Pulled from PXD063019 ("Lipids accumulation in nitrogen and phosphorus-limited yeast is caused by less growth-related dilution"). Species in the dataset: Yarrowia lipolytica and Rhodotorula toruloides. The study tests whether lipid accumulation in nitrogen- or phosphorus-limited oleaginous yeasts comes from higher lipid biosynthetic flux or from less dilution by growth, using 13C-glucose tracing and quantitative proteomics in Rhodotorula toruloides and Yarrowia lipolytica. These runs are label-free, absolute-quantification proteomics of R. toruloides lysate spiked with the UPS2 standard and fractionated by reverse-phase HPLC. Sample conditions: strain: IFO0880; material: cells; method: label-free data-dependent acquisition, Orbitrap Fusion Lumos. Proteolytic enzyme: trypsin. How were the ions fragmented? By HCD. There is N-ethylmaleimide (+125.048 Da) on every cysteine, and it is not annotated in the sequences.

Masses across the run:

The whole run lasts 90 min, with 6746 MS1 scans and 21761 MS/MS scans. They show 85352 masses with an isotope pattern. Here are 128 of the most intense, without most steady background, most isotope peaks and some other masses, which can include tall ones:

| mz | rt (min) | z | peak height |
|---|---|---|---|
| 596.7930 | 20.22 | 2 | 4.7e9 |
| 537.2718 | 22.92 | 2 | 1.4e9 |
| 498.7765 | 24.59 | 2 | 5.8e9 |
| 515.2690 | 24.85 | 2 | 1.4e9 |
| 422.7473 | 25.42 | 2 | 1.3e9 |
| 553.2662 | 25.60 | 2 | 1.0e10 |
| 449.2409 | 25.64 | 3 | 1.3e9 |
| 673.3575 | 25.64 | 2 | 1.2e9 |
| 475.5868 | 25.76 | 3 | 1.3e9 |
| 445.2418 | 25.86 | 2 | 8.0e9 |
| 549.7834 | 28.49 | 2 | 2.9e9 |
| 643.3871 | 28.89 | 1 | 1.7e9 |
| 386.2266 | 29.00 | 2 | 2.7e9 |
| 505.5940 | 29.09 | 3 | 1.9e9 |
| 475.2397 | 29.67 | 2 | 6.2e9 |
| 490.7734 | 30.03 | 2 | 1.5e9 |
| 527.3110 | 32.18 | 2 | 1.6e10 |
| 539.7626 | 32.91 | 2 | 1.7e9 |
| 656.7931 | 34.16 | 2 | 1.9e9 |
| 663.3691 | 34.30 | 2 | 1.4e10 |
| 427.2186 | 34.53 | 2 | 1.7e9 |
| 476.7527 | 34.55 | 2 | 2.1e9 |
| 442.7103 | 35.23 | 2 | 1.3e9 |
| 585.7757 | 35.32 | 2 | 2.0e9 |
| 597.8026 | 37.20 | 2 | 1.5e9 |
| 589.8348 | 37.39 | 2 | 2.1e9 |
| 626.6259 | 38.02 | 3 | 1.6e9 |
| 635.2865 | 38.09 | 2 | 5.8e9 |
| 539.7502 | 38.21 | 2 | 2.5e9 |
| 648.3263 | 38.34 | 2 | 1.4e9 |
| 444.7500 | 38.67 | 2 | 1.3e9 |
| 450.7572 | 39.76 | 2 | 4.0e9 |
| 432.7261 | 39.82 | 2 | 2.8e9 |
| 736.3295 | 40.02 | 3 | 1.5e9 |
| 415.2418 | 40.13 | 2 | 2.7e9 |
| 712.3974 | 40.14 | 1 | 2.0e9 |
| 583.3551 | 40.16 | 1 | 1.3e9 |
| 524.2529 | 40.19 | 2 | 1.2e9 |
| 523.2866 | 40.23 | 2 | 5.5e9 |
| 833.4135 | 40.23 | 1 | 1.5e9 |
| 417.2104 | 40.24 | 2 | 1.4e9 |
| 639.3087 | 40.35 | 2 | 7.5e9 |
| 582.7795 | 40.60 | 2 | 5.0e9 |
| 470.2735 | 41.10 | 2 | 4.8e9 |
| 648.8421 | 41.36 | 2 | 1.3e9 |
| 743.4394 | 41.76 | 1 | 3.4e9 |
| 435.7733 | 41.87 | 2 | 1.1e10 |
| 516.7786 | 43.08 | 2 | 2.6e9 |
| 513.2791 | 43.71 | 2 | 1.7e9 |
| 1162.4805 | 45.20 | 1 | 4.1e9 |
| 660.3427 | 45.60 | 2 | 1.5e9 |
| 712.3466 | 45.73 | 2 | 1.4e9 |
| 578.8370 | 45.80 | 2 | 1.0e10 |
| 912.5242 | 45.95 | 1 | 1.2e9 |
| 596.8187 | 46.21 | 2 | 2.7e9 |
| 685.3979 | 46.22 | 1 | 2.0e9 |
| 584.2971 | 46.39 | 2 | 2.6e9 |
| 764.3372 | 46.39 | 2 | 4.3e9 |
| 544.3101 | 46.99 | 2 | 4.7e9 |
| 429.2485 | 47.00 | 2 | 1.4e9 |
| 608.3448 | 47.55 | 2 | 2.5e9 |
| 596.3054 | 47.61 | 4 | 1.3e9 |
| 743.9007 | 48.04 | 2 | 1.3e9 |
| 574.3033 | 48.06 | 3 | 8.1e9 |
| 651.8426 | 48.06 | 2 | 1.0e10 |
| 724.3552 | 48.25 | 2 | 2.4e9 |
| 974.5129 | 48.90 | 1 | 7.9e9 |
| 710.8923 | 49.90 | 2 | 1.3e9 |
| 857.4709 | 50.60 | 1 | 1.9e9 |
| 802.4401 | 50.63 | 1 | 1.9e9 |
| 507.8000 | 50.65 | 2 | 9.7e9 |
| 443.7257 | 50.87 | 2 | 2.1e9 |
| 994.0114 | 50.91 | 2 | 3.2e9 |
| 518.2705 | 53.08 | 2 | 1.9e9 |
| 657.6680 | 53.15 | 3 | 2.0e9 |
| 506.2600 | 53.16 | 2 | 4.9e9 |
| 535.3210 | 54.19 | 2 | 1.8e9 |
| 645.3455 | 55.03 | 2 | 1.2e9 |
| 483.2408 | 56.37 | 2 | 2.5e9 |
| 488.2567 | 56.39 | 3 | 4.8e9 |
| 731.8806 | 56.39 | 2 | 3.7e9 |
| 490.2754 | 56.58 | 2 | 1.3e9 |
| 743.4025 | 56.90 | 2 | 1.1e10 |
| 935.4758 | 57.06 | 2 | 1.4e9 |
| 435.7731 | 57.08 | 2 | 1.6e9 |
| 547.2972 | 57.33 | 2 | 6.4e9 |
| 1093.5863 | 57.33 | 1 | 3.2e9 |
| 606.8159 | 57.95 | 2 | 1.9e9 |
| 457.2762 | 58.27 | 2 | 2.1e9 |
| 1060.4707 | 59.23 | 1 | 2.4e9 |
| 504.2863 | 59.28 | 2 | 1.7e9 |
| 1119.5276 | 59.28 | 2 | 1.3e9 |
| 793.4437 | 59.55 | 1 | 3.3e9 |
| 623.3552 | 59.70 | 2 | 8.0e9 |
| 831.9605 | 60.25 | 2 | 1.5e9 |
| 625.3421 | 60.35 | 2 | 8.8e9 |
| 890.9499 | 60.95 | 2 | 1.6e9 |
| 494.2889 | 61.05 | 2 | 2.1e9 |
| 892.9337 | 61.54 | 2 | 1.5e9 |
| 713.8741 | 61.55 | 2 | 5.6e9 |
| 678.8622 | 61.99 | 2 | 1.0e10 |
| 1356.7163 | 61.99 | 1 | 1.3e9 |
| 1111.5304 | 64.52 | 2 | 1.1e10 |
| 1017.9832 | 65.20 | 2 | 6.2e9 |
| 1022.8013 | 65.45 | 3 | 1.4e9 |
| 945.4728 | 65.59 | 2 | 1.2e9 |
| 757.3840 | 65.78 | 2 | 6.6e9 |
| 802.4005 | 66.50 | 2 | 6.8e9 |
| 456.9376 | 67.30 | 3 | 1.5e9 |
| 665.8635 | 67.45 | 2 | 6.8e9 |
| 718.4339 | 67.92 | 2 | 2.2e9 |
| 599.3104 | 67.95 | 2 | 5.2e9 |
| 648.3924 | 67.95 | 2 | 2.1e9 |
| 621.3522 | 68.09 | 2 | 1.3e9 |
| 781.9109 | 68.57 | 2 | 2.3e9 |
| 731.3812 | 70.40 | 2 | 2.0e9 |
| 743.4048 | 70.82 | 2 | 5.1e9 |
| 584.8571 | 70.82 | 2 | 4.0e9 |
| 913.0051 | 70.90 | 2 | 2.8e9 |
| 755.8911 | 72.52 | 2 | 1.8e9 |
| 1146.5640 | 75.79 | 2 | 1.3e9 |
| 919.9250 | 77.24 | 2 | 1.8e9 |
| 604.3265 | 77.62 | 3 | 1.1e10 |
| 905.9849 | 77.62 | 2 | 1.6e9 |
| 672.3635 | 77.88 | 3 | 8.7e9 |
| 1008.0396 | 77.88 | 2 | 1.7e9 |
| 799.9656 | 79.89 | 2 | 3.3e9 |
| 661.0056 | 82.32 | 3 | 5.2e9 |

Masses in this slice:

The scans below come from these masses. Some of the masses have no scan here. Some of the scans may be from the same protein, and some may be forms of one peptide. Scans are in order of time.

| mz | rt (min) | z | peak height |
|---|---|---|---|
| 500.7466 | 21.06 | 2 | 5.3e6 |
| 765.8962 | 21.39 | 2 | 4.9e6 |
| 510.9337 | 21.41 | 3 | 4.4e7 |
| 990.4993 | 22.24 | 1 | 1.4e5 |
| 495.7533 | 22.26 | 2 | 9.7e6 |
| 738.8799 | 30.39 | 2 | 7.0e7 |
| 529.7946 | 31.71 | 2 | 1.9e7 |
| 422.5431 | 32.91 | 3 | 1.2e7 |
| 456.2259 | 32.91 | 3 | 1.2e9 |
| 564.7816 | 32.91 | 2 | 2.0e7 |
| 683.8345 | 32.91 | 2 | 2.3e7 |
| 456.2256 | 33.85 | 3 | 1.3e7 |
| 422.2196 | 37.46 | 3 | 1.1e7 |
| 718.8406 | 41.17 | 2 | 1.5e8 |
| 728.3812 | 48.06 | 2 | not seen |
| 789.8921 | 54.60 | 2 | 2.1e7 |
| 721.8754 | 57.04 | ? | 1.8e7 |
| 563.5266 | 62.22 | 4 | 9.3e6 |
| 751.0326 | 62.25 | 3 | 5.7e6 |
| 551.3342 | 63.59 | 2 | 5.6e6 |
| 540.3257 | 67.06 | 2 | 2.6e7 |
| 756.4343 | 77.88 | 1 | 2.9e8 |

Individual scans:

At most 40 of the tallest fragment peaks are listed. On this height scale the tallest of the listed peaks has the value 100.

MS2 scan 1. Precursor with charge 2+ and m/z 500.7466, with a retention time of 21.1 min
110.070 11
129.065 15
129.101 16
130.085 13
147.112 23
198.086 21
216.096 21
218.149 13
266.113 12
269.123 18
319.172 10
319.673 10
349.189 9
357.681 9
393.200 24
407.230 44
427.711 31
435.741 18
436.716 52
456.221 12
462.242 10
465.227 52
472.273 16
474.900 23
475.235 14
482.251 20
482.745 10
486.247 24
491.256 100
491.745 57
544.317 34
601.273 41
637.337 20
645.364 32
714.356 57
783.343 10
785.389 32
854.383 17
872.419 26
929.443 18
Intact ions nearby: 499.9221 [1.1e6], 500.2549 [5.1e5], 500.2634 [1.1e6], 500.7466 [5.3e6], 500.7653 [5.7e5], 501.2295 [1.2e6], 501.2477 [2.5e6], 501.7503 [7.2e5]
Fragment annotation: y_1 147.112; y_2 218.149; y_3 349.189; y_4 486.247; y_5 601.273; y_6 714.356; y_6++ 357.681; y_7 785.389; y_7++ 393.200; y_8 872.419; y_8++ 436.716; y_9 929.443; y_9++ 465.227; b_2 129.065; b_3 216.096; b_8 783.343; b_9 854.383; y_1-H2O 129.101; y_1-NH3 130.085; y_8-H2O++ 427.711; y_9-H2O++ 456.221; b_3-H2O 198.086; b_4-H2O 269.123; precursor-H2O++ 491.745; H immonium 110.070
ID: AGSALN[Deamidated]HMAK
Assignment confidence: almost certain
Not ruled out: n/a
From: Aconitate hydratase, mitochondrial (RHTO0S_03e11430g, A0A061AM03)

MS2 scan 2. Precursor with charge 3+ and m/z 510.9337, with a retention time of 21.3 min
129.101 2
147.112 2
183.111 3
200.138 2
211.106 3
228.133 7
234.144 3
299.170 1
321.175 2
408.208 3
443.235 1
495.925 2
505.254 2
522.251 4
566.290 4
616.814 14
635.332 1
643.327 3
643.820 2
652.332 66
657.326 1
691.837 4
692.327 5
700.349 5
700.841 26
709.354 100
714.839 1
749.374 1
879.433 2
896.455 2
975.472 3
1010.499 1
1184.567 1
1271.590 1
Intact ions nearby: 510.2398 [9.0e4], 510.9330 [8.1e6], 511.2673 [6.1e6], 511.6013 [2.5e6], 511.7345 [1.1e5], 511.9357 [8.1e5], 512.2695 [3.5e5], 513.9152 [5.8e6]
Fragment annotation: y_1 147.112; y_2 234.144; y_3 321.175; y_4 408.208; y_5 522.251; y_6 635.332; y_7 749.374; y_9 975.472; y_10++ 566.290; y_11++ 616.814; y_12++ 652.332; y_13++ 709.354; b_2 228.133; b_3 299.170; b_8 896.455; y_1-H2O 129.101; y_12-H2O++ 643.327; y_12-NH3++ 643.820; y_13-H2O++ 700.349; y_13-NH3++ 700.841; b_2-NH3 211.106; b_8-NH3 879.433; a_2 200.138; precursor-NH3+++ 505.254; NATR internal 443.235
ID: INATRPENLNSSSK
Assignment confidence: almost certain
Not ruled out: n/a
From: tRNA-splicing endonuclease subunit Sen2 (FGENESH: predicted gene_1.336, A0A0K3C7M2)

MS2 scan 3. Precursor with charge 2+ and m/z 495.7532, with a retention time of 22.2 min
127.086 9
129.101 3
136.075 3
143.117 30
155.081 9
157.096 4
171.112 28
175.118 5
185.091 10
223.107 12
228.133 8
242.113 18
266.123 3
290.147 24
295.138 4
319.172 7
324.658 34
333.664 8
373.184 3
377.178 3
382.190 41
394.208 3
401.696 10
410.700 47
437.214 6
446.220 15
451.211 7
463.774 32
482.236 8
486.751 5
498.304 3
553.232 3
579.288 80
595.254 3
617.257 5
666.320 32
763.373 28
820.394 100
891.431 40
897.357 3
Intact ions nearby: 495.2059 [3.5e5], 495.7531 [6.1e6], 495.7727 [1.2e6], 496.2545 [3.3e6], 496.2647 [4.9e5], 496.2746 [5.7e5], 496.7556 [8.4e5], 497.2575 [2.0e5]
Fragment annotation: y_1 175.118; y_3 319.172; y_4 482.236; y_5 579.288; y_5++ 290.147; y_6 666.320; y_6++ 333.664; y_7 763.373; y_7++ 382.190; y_8 820.394; y_8++ 410.700; y_9 891.431; y_9++ 446.220; b_2 171.112; b_3 228.133; y_6-H2O++ 324.658; y_7-H2O++ 373.184; y_8-H2O++ 401.696; y_9-H2O++ 437.214; b_5-H2O 394.208; a_2 143.117; precursor-H2O++ 486.751; GP-CO internal 127.086; GP internal 155.081; PS-CO internal 157.096; PS internal 185.091; GPS internal 242.113; Y immonium 136.075
ID: VAGPSPYGSR
Assignment confidence: almost certain
Not ruled out: n/a
From: Man1-Src1p-C-terminal domain-domain containing protein (FGENESH: predicted gene_7.45, A0A0K3CDL7)

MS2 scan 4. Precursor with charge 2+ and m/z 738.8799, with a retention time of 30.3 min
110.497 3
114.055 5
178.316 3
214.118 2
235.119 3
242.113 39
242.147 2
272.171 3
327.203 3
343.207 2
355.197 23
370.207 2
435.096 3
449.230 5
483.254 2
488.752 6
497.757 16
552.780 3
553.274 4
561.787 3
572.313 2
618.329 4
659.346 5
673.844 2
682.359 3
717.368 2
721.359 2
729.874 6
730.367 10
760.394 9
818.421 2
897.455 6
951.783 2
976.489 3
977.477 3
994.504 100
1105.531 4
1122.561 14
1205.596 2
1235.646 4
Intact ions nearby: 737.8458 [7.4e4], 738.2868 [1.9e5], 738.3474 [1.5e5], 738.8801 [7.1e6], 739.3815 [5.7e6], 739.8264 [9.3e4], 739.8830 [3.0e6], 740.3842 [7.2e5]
Fragment annotation: y_2 272.171; y_3 343.207; y_5 572.313; y_6 659.346; y_7 760.394; y_8 897.455; y_8++ 449.230; y_9 994.504; y_9++ 497.757; y_10 1122.561; y_10++ 561.787; y_11 1235.646; y_11++ 618.329; y_12++ 682.359; b_1 114.055; b_2 242.113; b_3 355.197; b_4 483.254; b_6 717.368; b_7 818.421; b_11 1205.596; y_9-H2O 976.489; y_9-NH3 977.477; y_9-H2O++ 488.752; y_10-NH3 1105.531; y_10-H2O++ 552.780; y_10-NH3++ 553.274; y_12-NH3++ 673.844; a_2 214.118; a_3 327.203; precursor-H2O++ 729.874; precursor-NH3++ 730.367; PH internal 235.119; QLQ internal 370.207
ID: [Acetyl]-AQLQPHTSQTAPR
Assignment confidence: almost certain
Not ruled out: n/a
From: tRNA-splicing endonuclease subunit Sen2 (FGENESH: predicted gene_1.336, A0A0K3C7M2)

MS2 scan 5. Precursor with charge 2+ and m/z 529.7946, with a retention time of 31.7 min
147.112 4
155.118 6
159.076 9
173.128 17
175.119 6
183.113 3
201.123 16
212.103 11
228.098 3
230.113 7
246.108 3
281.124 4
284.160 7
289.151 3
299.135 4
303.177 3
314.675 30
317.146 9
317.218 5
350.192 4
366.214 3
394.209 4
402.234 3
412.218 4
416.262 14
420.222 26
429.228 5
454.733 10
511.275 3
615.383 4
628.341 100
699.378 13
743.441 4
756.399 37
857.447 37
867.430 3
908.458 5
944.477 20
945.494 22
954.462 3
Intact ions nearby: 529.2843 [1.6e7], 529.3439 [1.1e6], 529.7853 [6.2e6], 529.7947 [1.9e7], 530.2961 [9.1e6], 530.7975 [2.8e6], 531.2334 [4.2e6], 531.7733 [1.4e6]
Fragment annotation: y_1 147.112; y_3 317.218; y_6 615.383; y_7 743.441; y_9 945.494; b_2 201.123; b_2-H2O 183.113; a_2 173.128
ID: LSDQNAIAVK
Assignment confidence: highly likely
Not ruled out: n/a
From: Man1-Src1p-C-terminal domain-domain containing protein (FGENESH: predicted gene_7.45, A0A0K3CDL7)

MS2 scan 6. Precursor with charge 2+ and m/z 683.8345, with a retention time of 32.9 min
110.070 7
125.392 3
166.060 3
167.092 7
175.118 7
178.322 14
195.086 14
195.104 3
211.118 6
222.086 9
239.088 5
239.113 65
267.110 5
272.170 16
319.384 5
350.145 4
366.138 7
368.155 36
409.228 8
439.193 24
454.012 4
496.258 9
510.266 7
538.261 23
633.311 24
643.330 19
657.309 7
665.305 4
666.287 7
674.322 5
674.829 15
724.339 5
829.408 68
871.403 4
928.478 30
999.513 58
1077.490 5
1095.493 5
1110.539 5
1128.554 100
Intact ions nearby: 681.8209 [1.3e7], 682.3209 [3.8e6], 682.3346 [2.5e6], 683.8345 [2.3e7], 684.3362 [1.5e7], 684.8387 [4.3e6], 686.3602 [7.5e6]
Fragment annotation: y_1 175.118; y_2 272.170; y_3 409.228; y_4 496.258; y_5 643.330; y_6 829.408; y_7 928.478; y_8 999.513; y_9 1128.554; y_10++ 633.311; b_2 239.113; b_3 368.155; b_4 439.193; b_5 538.261; b_6 724.339; b_7 871.403; b_9 1095.493; y_9-H2O 1110.539; b_3-H2O 350.145; b_9-H2O 1077.490; a_2 211.118; a_5 510.266; precursor-H2O++ 674.829; HE internal 267.110; H immonium 110.070
ID: THEAVWFSHPR
Assignment confidence: almost certain
Not ruled out: n/a
From: FGENESH: predicted gene_6.216 protein (FGENESH: predicted gene_6.216, A0A061B553)

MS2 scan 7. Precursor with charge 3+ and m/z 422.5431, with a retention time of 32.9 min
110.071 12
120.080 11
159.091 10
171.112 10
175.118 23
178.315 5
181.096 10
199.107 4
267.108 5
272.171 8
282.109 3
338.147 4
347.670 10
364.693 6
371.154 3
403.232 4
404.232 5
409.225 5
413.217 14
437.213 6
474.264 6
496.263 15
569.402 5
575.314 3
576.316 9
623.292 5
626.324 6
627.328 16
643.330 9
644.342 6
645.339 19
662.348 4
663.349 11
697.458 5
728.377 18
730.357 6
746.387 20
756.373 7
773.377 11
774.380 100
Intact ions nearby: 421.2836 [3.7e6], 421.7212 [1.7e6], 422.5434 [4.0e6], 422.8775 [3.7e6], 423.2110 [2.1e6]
Relative to scan 6, this peptide measures about 101.05 Da lighter. The two peak together, so the shorter may have broken off the longer in the ion source. Recurring here: scan 6's y_1, y_2, y_4 and y_5. Shifted by that mass: that scan's b_3 to 267.108 (b_2 here), b_4 to 338.147 (b_3 here), b_5 to 437.213 (b_4 here), b_6 to 623.292 (b_5 here).
Fragment annotation: y_1 175.118; y_2 272.171; y_4 496.263; y_5 643.330; b_2 267.108; b_3 338.147; b_4 437.213; b_5 623.292; H immonium 110.071; F immonium 120.080; W immonium 159.091
ID: HEAVWFSHPR
Assignment confidence: almost certain
Not ruled out: n/a
From: FGENESH: predicted gene_6.216 protein (FGENESH: predicted gene_6.216, A0A061B553)

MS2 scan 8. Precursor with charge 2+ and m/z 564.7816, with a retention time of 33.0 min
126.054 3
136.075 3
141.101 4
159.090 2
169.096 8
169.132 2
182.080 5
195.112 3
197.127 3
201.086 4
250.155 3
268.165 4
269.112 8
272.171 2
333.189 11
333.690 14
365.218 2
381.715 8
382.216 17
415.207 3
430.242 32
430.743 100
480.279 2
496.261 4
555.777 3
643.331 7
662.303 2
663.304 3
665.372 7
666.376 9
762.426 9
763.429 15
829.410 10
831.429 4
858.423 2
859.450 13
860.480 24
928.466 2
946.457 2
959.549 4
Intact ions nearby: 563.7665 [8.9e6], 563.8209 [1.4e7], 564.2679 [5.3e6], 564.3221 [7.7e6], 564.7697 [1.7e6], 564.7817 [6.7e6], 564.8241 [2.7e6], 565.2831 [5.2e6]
Against scan 7, the neutral mass is about 137.06 Da lighter. The two peak together, so the shorter may have broken off the longer in the ion source. Recurring here: that scan's y_2, y_4 and y_5. Moved by the same mass: scan 7's b_3 to 201.086 (b_2 here).
Fragment annotation: y_2 272.171; y_4 496.261; y_5 643.331; y_6 829.410; y_6++ 415.207; b_2 201.086; precursor-H2O++ 555.777; W immonium 159.090
ID: EAVWFSHPR
Assignment confidence: highly likely
Not ruled out: n/a
From: FGENESH: predicted gene_6.216 protein (FGENESH: predicted gene_6.216, A0A061B553)

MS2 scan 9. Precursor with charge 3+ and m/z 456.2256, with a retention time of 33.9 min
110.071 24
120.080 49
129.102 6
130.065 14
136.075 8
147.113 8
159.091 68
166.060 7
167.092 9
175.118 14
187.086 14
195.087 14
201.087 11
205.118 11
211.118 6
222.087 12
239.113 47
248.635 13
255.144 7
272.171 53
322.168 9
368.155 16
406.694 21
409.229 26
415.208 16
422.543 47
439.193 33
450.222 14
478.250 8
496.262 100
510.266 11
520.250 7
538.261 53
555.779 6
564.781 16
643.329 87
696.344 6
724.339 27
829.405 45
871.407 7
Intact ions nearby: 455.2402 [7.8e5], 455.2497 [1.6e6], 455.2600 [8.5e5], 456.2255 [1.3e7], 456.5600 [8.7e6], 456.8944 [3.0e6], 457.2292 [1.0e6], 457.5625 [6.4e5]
The same neutral mass as scan 6, in a different charge state. The peaks in common include scan 6's b_6, b_7, y_1, y_2, y_3, y_4, y_5 and y_6.
Fragment annotation: y_1 175.118; y_2 272.171; y_3 409.229; y_3++ 205.118; y_4 496.262; y_4++ 248.635; y_5 643.329; y_5++ 322.168; y_6 829.405; y_6++ 415.208; y_9++ 564.781; y_10+++ 422.543; b_2 239.113; b_3 368.155; b_4 439.193; b_5 538.261; b_6 724.339; b_7 871.407; y_2-NH3 255.144; y_4-H2O 478.250; y_6-NH3++ 406.694; y_9-H2O++ 555.779; b_5-H2O 520.250; a_2 211.118; a_5 510.266; a_6 696.344; precursor-H2O+++ 450.222; EA internal 201.087; H immonium 110.071; F immonium 120.080; W immonium 159.091
ID: THEAVWFSHPR
Assignment confidence: almost certain
Not ruled out: n/a
From: FGENESH: predicted gene_6.216 protein (FGENESH: predicted gene_6.216, A0A061B553)

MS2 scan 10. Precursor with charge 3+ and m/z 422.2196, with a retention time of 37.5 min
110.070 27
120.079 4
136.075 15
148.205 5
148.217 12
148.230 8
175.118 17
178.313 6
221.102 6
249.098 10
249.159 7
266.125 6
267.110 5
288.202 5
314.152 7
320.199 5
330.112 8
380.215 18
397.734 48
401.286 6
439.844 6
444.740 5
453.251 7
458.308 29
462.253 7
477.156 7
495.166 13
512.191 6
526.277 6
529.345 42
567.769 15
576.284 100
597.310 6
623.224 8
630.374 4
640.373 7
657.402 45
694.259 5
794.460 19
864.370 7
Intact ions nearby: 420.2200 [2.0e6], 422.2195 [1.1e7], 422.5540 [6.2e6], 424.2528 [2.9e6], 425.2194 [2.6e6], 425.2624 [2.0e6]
Fragment annotation: y_1 175.118; y_2 288.202; y_3 401.286; y_4 458.308; y_5 529.345; y_6 657.402; y_7 794.460; y_7++ 397.734; y_8++ 462.253; y_9++ 576.284; b_7 864.370; y_6-NH3 640.373; y_9-NH3++ 567.769; a_2 314.152; HQ internal 266.125; Q[Deamidated]H internal 267.110; CQ[Deamidated]H internal 495.166; CQ[Deamidated]HQ internal 623.224; H immonium 110.070
ID: ICQ[Deamidated]HQAGLIR
Assignment confidence: almost certain
Not ruled out: n/a
From: FGENESH: predicted gene_6.216 protein (FGENESH: predicted gene_6.216, A0A061B553)

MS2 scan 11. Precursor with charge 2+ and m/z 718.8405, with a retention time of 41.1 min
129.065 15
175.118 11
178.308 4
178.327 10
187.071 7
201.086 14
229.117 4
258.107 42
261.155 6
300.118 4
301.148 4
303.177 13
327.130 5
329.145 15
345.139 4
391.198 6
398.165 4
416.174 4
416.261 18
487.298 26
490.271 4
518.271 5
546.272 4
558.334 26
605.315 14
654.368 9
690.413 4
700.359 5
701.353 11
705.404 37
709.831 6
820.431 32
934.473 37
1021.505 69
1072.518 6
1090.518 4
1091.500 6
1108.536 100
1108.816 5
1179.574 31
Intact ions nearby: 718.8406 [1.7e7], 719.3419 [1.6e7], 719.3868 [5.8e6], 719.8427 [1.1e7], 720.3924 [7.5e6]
Fragment annotation: y_1 175.118; y_2 303.177; y_3 416.261; y_4 487.298; y_5 558.334; y_6 705.404; y_7 820.431; y_8 934.473; y_9 1021.505; y_10 1108.536; y_11 1179.574; b_2 129.065; b_3 258.107; b_4 329.145; b_5 416.174; y_10-H2O 1090.518; y_10-NH3 1091.500; b_5-H2O 398.165; a_4 301.148; precursor-H2O++ 709.831; GE internal 187.071; EA internal 201.086; GEAS internal 345.139
ID: AGEASSNDFAALQR
Assignment confidence: almost certain
Not ruled out: n/a
From: FGENESH: predicted gene_16.127 protein (FGENESH: predicted gene_16.127, A0A0K3CRV6)

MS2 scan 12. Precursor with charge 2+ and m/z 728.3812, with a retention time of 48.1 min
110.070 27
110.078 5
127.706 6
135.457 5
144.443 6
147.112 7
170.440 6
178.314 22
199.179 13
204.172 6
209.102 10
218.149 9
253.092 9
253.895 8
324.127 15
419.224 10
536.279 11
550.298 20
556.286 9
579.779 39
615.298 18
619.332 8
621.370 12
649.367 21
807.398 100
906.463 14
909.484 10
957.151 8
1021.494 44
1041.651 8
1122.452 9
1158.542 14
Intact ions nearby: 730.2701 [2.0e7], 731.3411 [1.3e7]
Fragment annotation: y_1 147.112; y_2 218.149; y_4 419.224; y_7 807.398; y_8 906.463; y_9 1021.494; y_10 1158.542; y_10++ 579.779; y_11++ 615.298; b_5 550.298; b_6 649.367; b_8 909.484; a_2 199.179; a_6 621.370; AH internal 209.102; HD internal 253.092; AHD internal 324.127; H immonium 110.070
ID: LLAHDVPYQSNAK
Assignment confidence: almost certain
Not ruled out: n/a
From: Man1-Src1p-C-terminal domain-domain containing protein (FGENESH: predicted gene_7.45, A0A0K3CDL7)

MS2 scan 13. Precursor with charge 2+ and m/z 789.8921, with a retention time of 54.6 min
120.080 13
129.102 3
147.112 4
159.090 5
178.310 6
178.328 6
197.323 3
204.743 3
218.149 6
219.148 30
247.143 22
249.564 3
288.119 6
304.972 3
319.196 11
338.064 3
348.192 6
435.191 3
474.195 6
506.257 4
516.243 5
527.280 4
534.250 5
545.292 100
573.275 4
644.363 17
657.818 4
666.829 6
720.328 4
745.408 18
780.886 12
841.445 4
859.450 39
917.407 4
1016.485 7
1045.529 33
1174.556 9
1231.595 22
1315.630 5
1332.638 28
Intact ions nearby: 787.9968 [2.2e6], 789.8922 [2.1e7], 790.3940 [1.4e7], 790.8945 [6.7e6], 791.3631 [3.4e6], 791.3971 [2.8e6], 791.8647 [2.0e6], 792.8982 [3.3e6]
Fragment annotation: y_1 147.112; y_2 218.149; y_3 319.196; y_5 545.292; y_6 644.363; y_7 745.408; y_8 859.450; y_9 1045.529; y_10 1174.556; y_11 1231.595; y_12 1332.638; y_12++ 666.829; b_2 247.143; b_3 348.192; b_5 534.250; b_6 720.328; y_1-H2O 129.102; y_5-H2O 527.280; y_8-H2O 841.445; y_12-NH3 1315.630; y_12-H2O++ 657.818; b_5-H2O 516.243; b_8-H2O 917.407; b_9-H2O 1016.485; a_2 219.148; a_5 506.257; precursor-H2O++ 780.886; TGE internal 288.119; TGEW internal 474.195; F immonium 120.080; W immonium 159.090
ID: VFTGEWNTVPETAK
Assignment confidence: almost certain
Not ruled out: n/a
From: Aconitate hydratase, mitochondrial (RHTO0S_03e11430g, A0A061AM03)

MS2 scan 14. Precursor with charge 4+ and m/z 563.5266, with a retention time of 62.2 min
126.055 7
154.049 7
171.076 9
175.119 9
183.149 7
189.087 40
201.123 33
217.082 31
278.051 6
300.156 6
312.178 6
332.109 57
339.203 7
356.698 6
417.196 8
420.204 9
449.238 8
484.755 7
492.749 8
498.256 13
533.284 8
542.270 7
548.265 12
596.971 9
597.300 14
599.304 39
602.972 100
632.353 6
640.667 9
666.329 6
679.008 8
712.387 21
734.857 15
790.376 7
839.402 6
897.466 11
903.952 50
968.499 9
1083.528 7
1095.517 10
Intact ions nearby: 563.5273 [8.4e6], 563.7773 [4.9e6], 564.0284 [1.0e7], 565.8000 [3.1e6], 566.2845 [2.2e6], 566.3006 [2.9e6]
Fragment annotation: y_1 175.119; y_2 312.178; y_3 498.256; y_4 599.304; y_4++ 300.156; y_5 712.387; y_5++ 356.698; y_7 897.466; y_7++ 449.238; y_8 968.499; y_8++ 484.755; y_9 1083.528; y_9++ 542.270; y_11++ 666.329; y_12++ 734.857; y_15++ 903.952; y_15+++ 602.972; y_16+++ 640.667; y_17+++ 679.008; b_2 217.082; b_3 332.109; y_13-NH3++ 790.376; a_2 189.087; PLQ internal 339.203
ID: SEDIPLQHTFN[Deamidated]AGQITWHR
Assignment confidence: almost certain
Not ruled out: n/a
From: Aconitate hydratase, mitochondrial (RHTO0S_03e11430g, A0A061AM03)

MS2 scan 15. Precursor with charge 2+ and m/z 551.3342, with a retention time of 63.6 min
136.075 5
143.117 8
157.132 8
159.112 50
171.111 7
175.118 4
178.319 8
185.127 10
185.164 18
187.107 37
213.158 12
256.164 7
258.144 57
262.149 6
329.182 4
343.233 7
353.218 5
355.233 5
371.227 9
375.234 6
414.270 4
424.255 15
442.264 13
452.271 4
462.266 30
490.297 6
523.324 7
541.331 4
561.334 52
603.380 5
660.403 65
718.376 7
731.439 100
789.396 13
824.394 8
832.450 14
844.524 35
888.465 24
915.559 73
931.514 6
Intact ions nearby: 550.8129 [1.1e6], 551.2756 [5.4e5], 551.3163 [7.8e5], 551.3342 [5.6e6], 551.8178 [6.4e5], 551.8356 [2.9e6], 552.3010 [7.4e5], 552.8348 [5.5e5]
Fragment annotation: y_1 175.118; y_2 262.149; y_3 375.234; y_4 462.266; y_5 561.334; y_6 660.403; y_7 731.439; y_8 844.524; y_9 915.559; b_2 187.107; b_3 258.144; b_4 371.227; b_5 442.264; b_6 541.331; b_4-H2O 353.218; b_5-H2O 424.255; b_6-H2O 523.324; a_2 159.112; a_4 343.233; a_5 414.270; VA-CO internal 143.117; AL-CO internal 157.132; VA internal 171.111; AL internal 185.127; ALA internal 256.164; VALA internal 355.233
ID: SVALAVVSLSR
Assignment confidence: almost certain
Not ruled out: n/a
From: FGENESH: predicted gene_16.127 protein (FGENESH: predicted gene_16.127, A0A0K3CRV6)

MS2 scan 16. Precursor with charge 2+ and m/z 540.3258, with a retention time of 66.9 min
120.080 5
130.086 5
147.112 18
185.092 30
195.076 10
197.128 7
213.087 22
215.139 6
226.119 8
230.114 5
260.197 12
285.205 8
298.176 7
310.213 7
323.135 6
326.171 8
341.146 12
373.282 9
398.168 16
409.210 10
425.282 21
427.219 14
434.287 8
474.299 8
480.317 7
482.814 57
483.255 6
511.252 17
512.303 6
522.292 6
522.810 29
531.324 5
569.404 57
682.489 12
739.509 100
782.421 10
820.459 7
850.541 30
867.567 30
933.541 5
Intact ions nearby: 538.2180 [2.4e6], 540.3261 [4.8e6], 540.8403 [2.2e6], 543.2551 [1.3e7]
Fragment annotation: y_1 147.112; y_2 260.197; y_3 373.282; y_5 569.404; y_5++ 285.205; y_6 682.489; y_7 739.509; y_8 867.567; y_8++ 434.287; y_9++ 482.814; b_2 213.087; b_3 341.146; b_4 398.168; b_5 511.252; b_8 820.459; b_9 933.541; y_1-NH3 130.086; y_8-NH3 850.541; y_9-NH3++ 474.299; b_2-H2O 195.076; b_3-H2O 323.135; a_2 185.092; a_5 483.255; precursor-H2O++ 531.324; PV internal 197.128; PQ internal 226.119; LPV internal 310.213
ID: DPQGLPVLIK
Assignment confidence: almost certain
Not ruled out: n/a
From: Aconitate hydratase, mitochondrial (RHTO0S_03e11430g, A0A061AM03)

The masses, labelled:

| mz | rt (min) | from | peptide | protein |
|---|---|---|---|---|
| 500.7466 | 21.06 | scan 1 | AGSALN[Deamidated]HMAK | Aconitate hydratase, mitochondrial (A0A061AM03) |
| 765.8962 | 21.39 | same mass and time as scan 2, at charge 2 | INATRPENLNSSSK | tRNA-splicing endonuclease subunit Sen2 (A0A0K3C7M2) |
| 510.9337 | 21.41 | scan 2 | INATRPENLNSSSK | tRNA-splicing endonuclease subunit Sen2 (A0A0K3C7M2) |
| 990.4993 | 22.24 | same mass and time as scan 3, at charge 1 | VAGPSPYGSR | Man1-Src1p-C-terminal domain-domain containing protein (A0A0K3CDL7) |
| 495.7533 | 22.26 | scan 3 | VAGPSPYGSR | Man1-Src1p-C-terminal domain-domain containing protein (A0A0K3CDL7) |
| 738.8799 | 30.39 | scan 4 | [Acetyl]-AQLQPHTSQTAPR | tRNA-splicing endonuclease subunit Sen2 (A0A0K3C7M2) |
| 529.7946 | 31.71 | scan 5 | LSDQNAIAVK | Man1-Src1p-C-terminal domain-domain containing protein (A0A0K3CDL7) |
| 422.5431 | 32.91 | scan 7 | HEAVWFSHPR | FGENESH: predicted gene_6.216 protein (A0A061B553) |
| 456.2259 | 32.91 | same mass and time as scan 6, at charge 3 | THEAVWFSHPR | FGENESH: predicted gene_6.216 protein (A0A061B553) |
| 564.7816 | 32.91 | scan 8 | EAVWFSHPR | FGENESH: predicted gene_6.216 protein (A0A061B553) |
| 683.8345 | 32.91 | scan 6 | THEAVWFSHPR | FGENESH: predicted gene_6.216 protein (A0A061B553) |
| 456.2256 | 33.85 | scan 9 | THEAVWFSHPR | FGENESH: predicted gene_6.216 protein (A0A061B553) |
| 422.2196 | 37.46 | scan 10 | ICQ[Deamidated]HQAGLIR | FGENESH: predicted gene_6.216 protein (A0A061B553) |
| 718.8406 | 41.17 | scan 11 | AGEASSNDFAALQR | FGENESH: predicted gene_16.127 protein (A0A0K3CRV6) |
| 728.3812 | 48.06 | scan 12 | LLAHDVPYQSNAK | Man1-Src1p-C-terminal domain-domain containing protein (A0A0K3CDL7) |
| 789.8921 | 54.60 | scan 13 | VFTGEWNTVPETAK | Aconitate hydratase, mitochondrial (A0A061AM03) |
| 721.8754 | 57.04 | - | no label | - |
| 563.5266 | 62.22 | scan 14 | SEDIPLQHTFN[Deamidated]AGQITWHR | Aconitate hydratase, mitochondrial (A0A061AM03) |
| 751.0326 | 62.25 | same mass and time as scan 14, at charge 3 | SEDIPLQHTFN[Deamidated]AGQITWHR | Aconitate hydratase, mitochondrial (A0A061AM03) |
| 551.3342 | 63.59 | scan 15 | SVALAVVSLSR | FGENESH: predicted gene_16.127 protein (A0A0K3CRV6) |
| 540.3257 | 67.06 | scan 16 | DPQGLPVLIK | Aconitate hydratase, mitochondrial (A0A061AM03) |
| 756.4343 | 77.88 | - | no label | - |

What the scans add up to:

- Scans 1, 13, 14 and 16: 4 peptides of Aconitate hydratase, mitochondrial (RHTO0S_03e11430g, A0A061AM03). These scans cover residues 580-589, 637-650 and 752-780 of its 783 residues.
- Scans 2 and 4: 2 peptides of tRNA-splicing endonuclease subunit Sen2 (FGENESH: predicted gene_1.336, A0A0K3C7M2). These scans cover residues 2-28 of its 470 residues.
- Scans 3, 5 and 12: 3 peptides of Man1-Src1p-C-terminal domain-domain containing protein (FGENESH: predicted gene_7.45, A0A0K3CDL7). These scans cover residues 26-38, 422-431 and 456-465 of its 875 residues.
- Scans 6, 7, 8, 9 and 10: 4 peptides of FGENESH: predicted gene_6.216 protein (FGENESH: predicted gene_6.216, A0A061B553). These scans cover residues 2-12 and 23-32 of its 56 residues.
- Scans 11 and 15: 2 peptides of FGENESH: predicted gene_16.127 protein (FGENESH: predicted gene_16.127, A0A0K3CRV6). These scans cover residues 655-668 and 1439-1449 of its 1482 residues.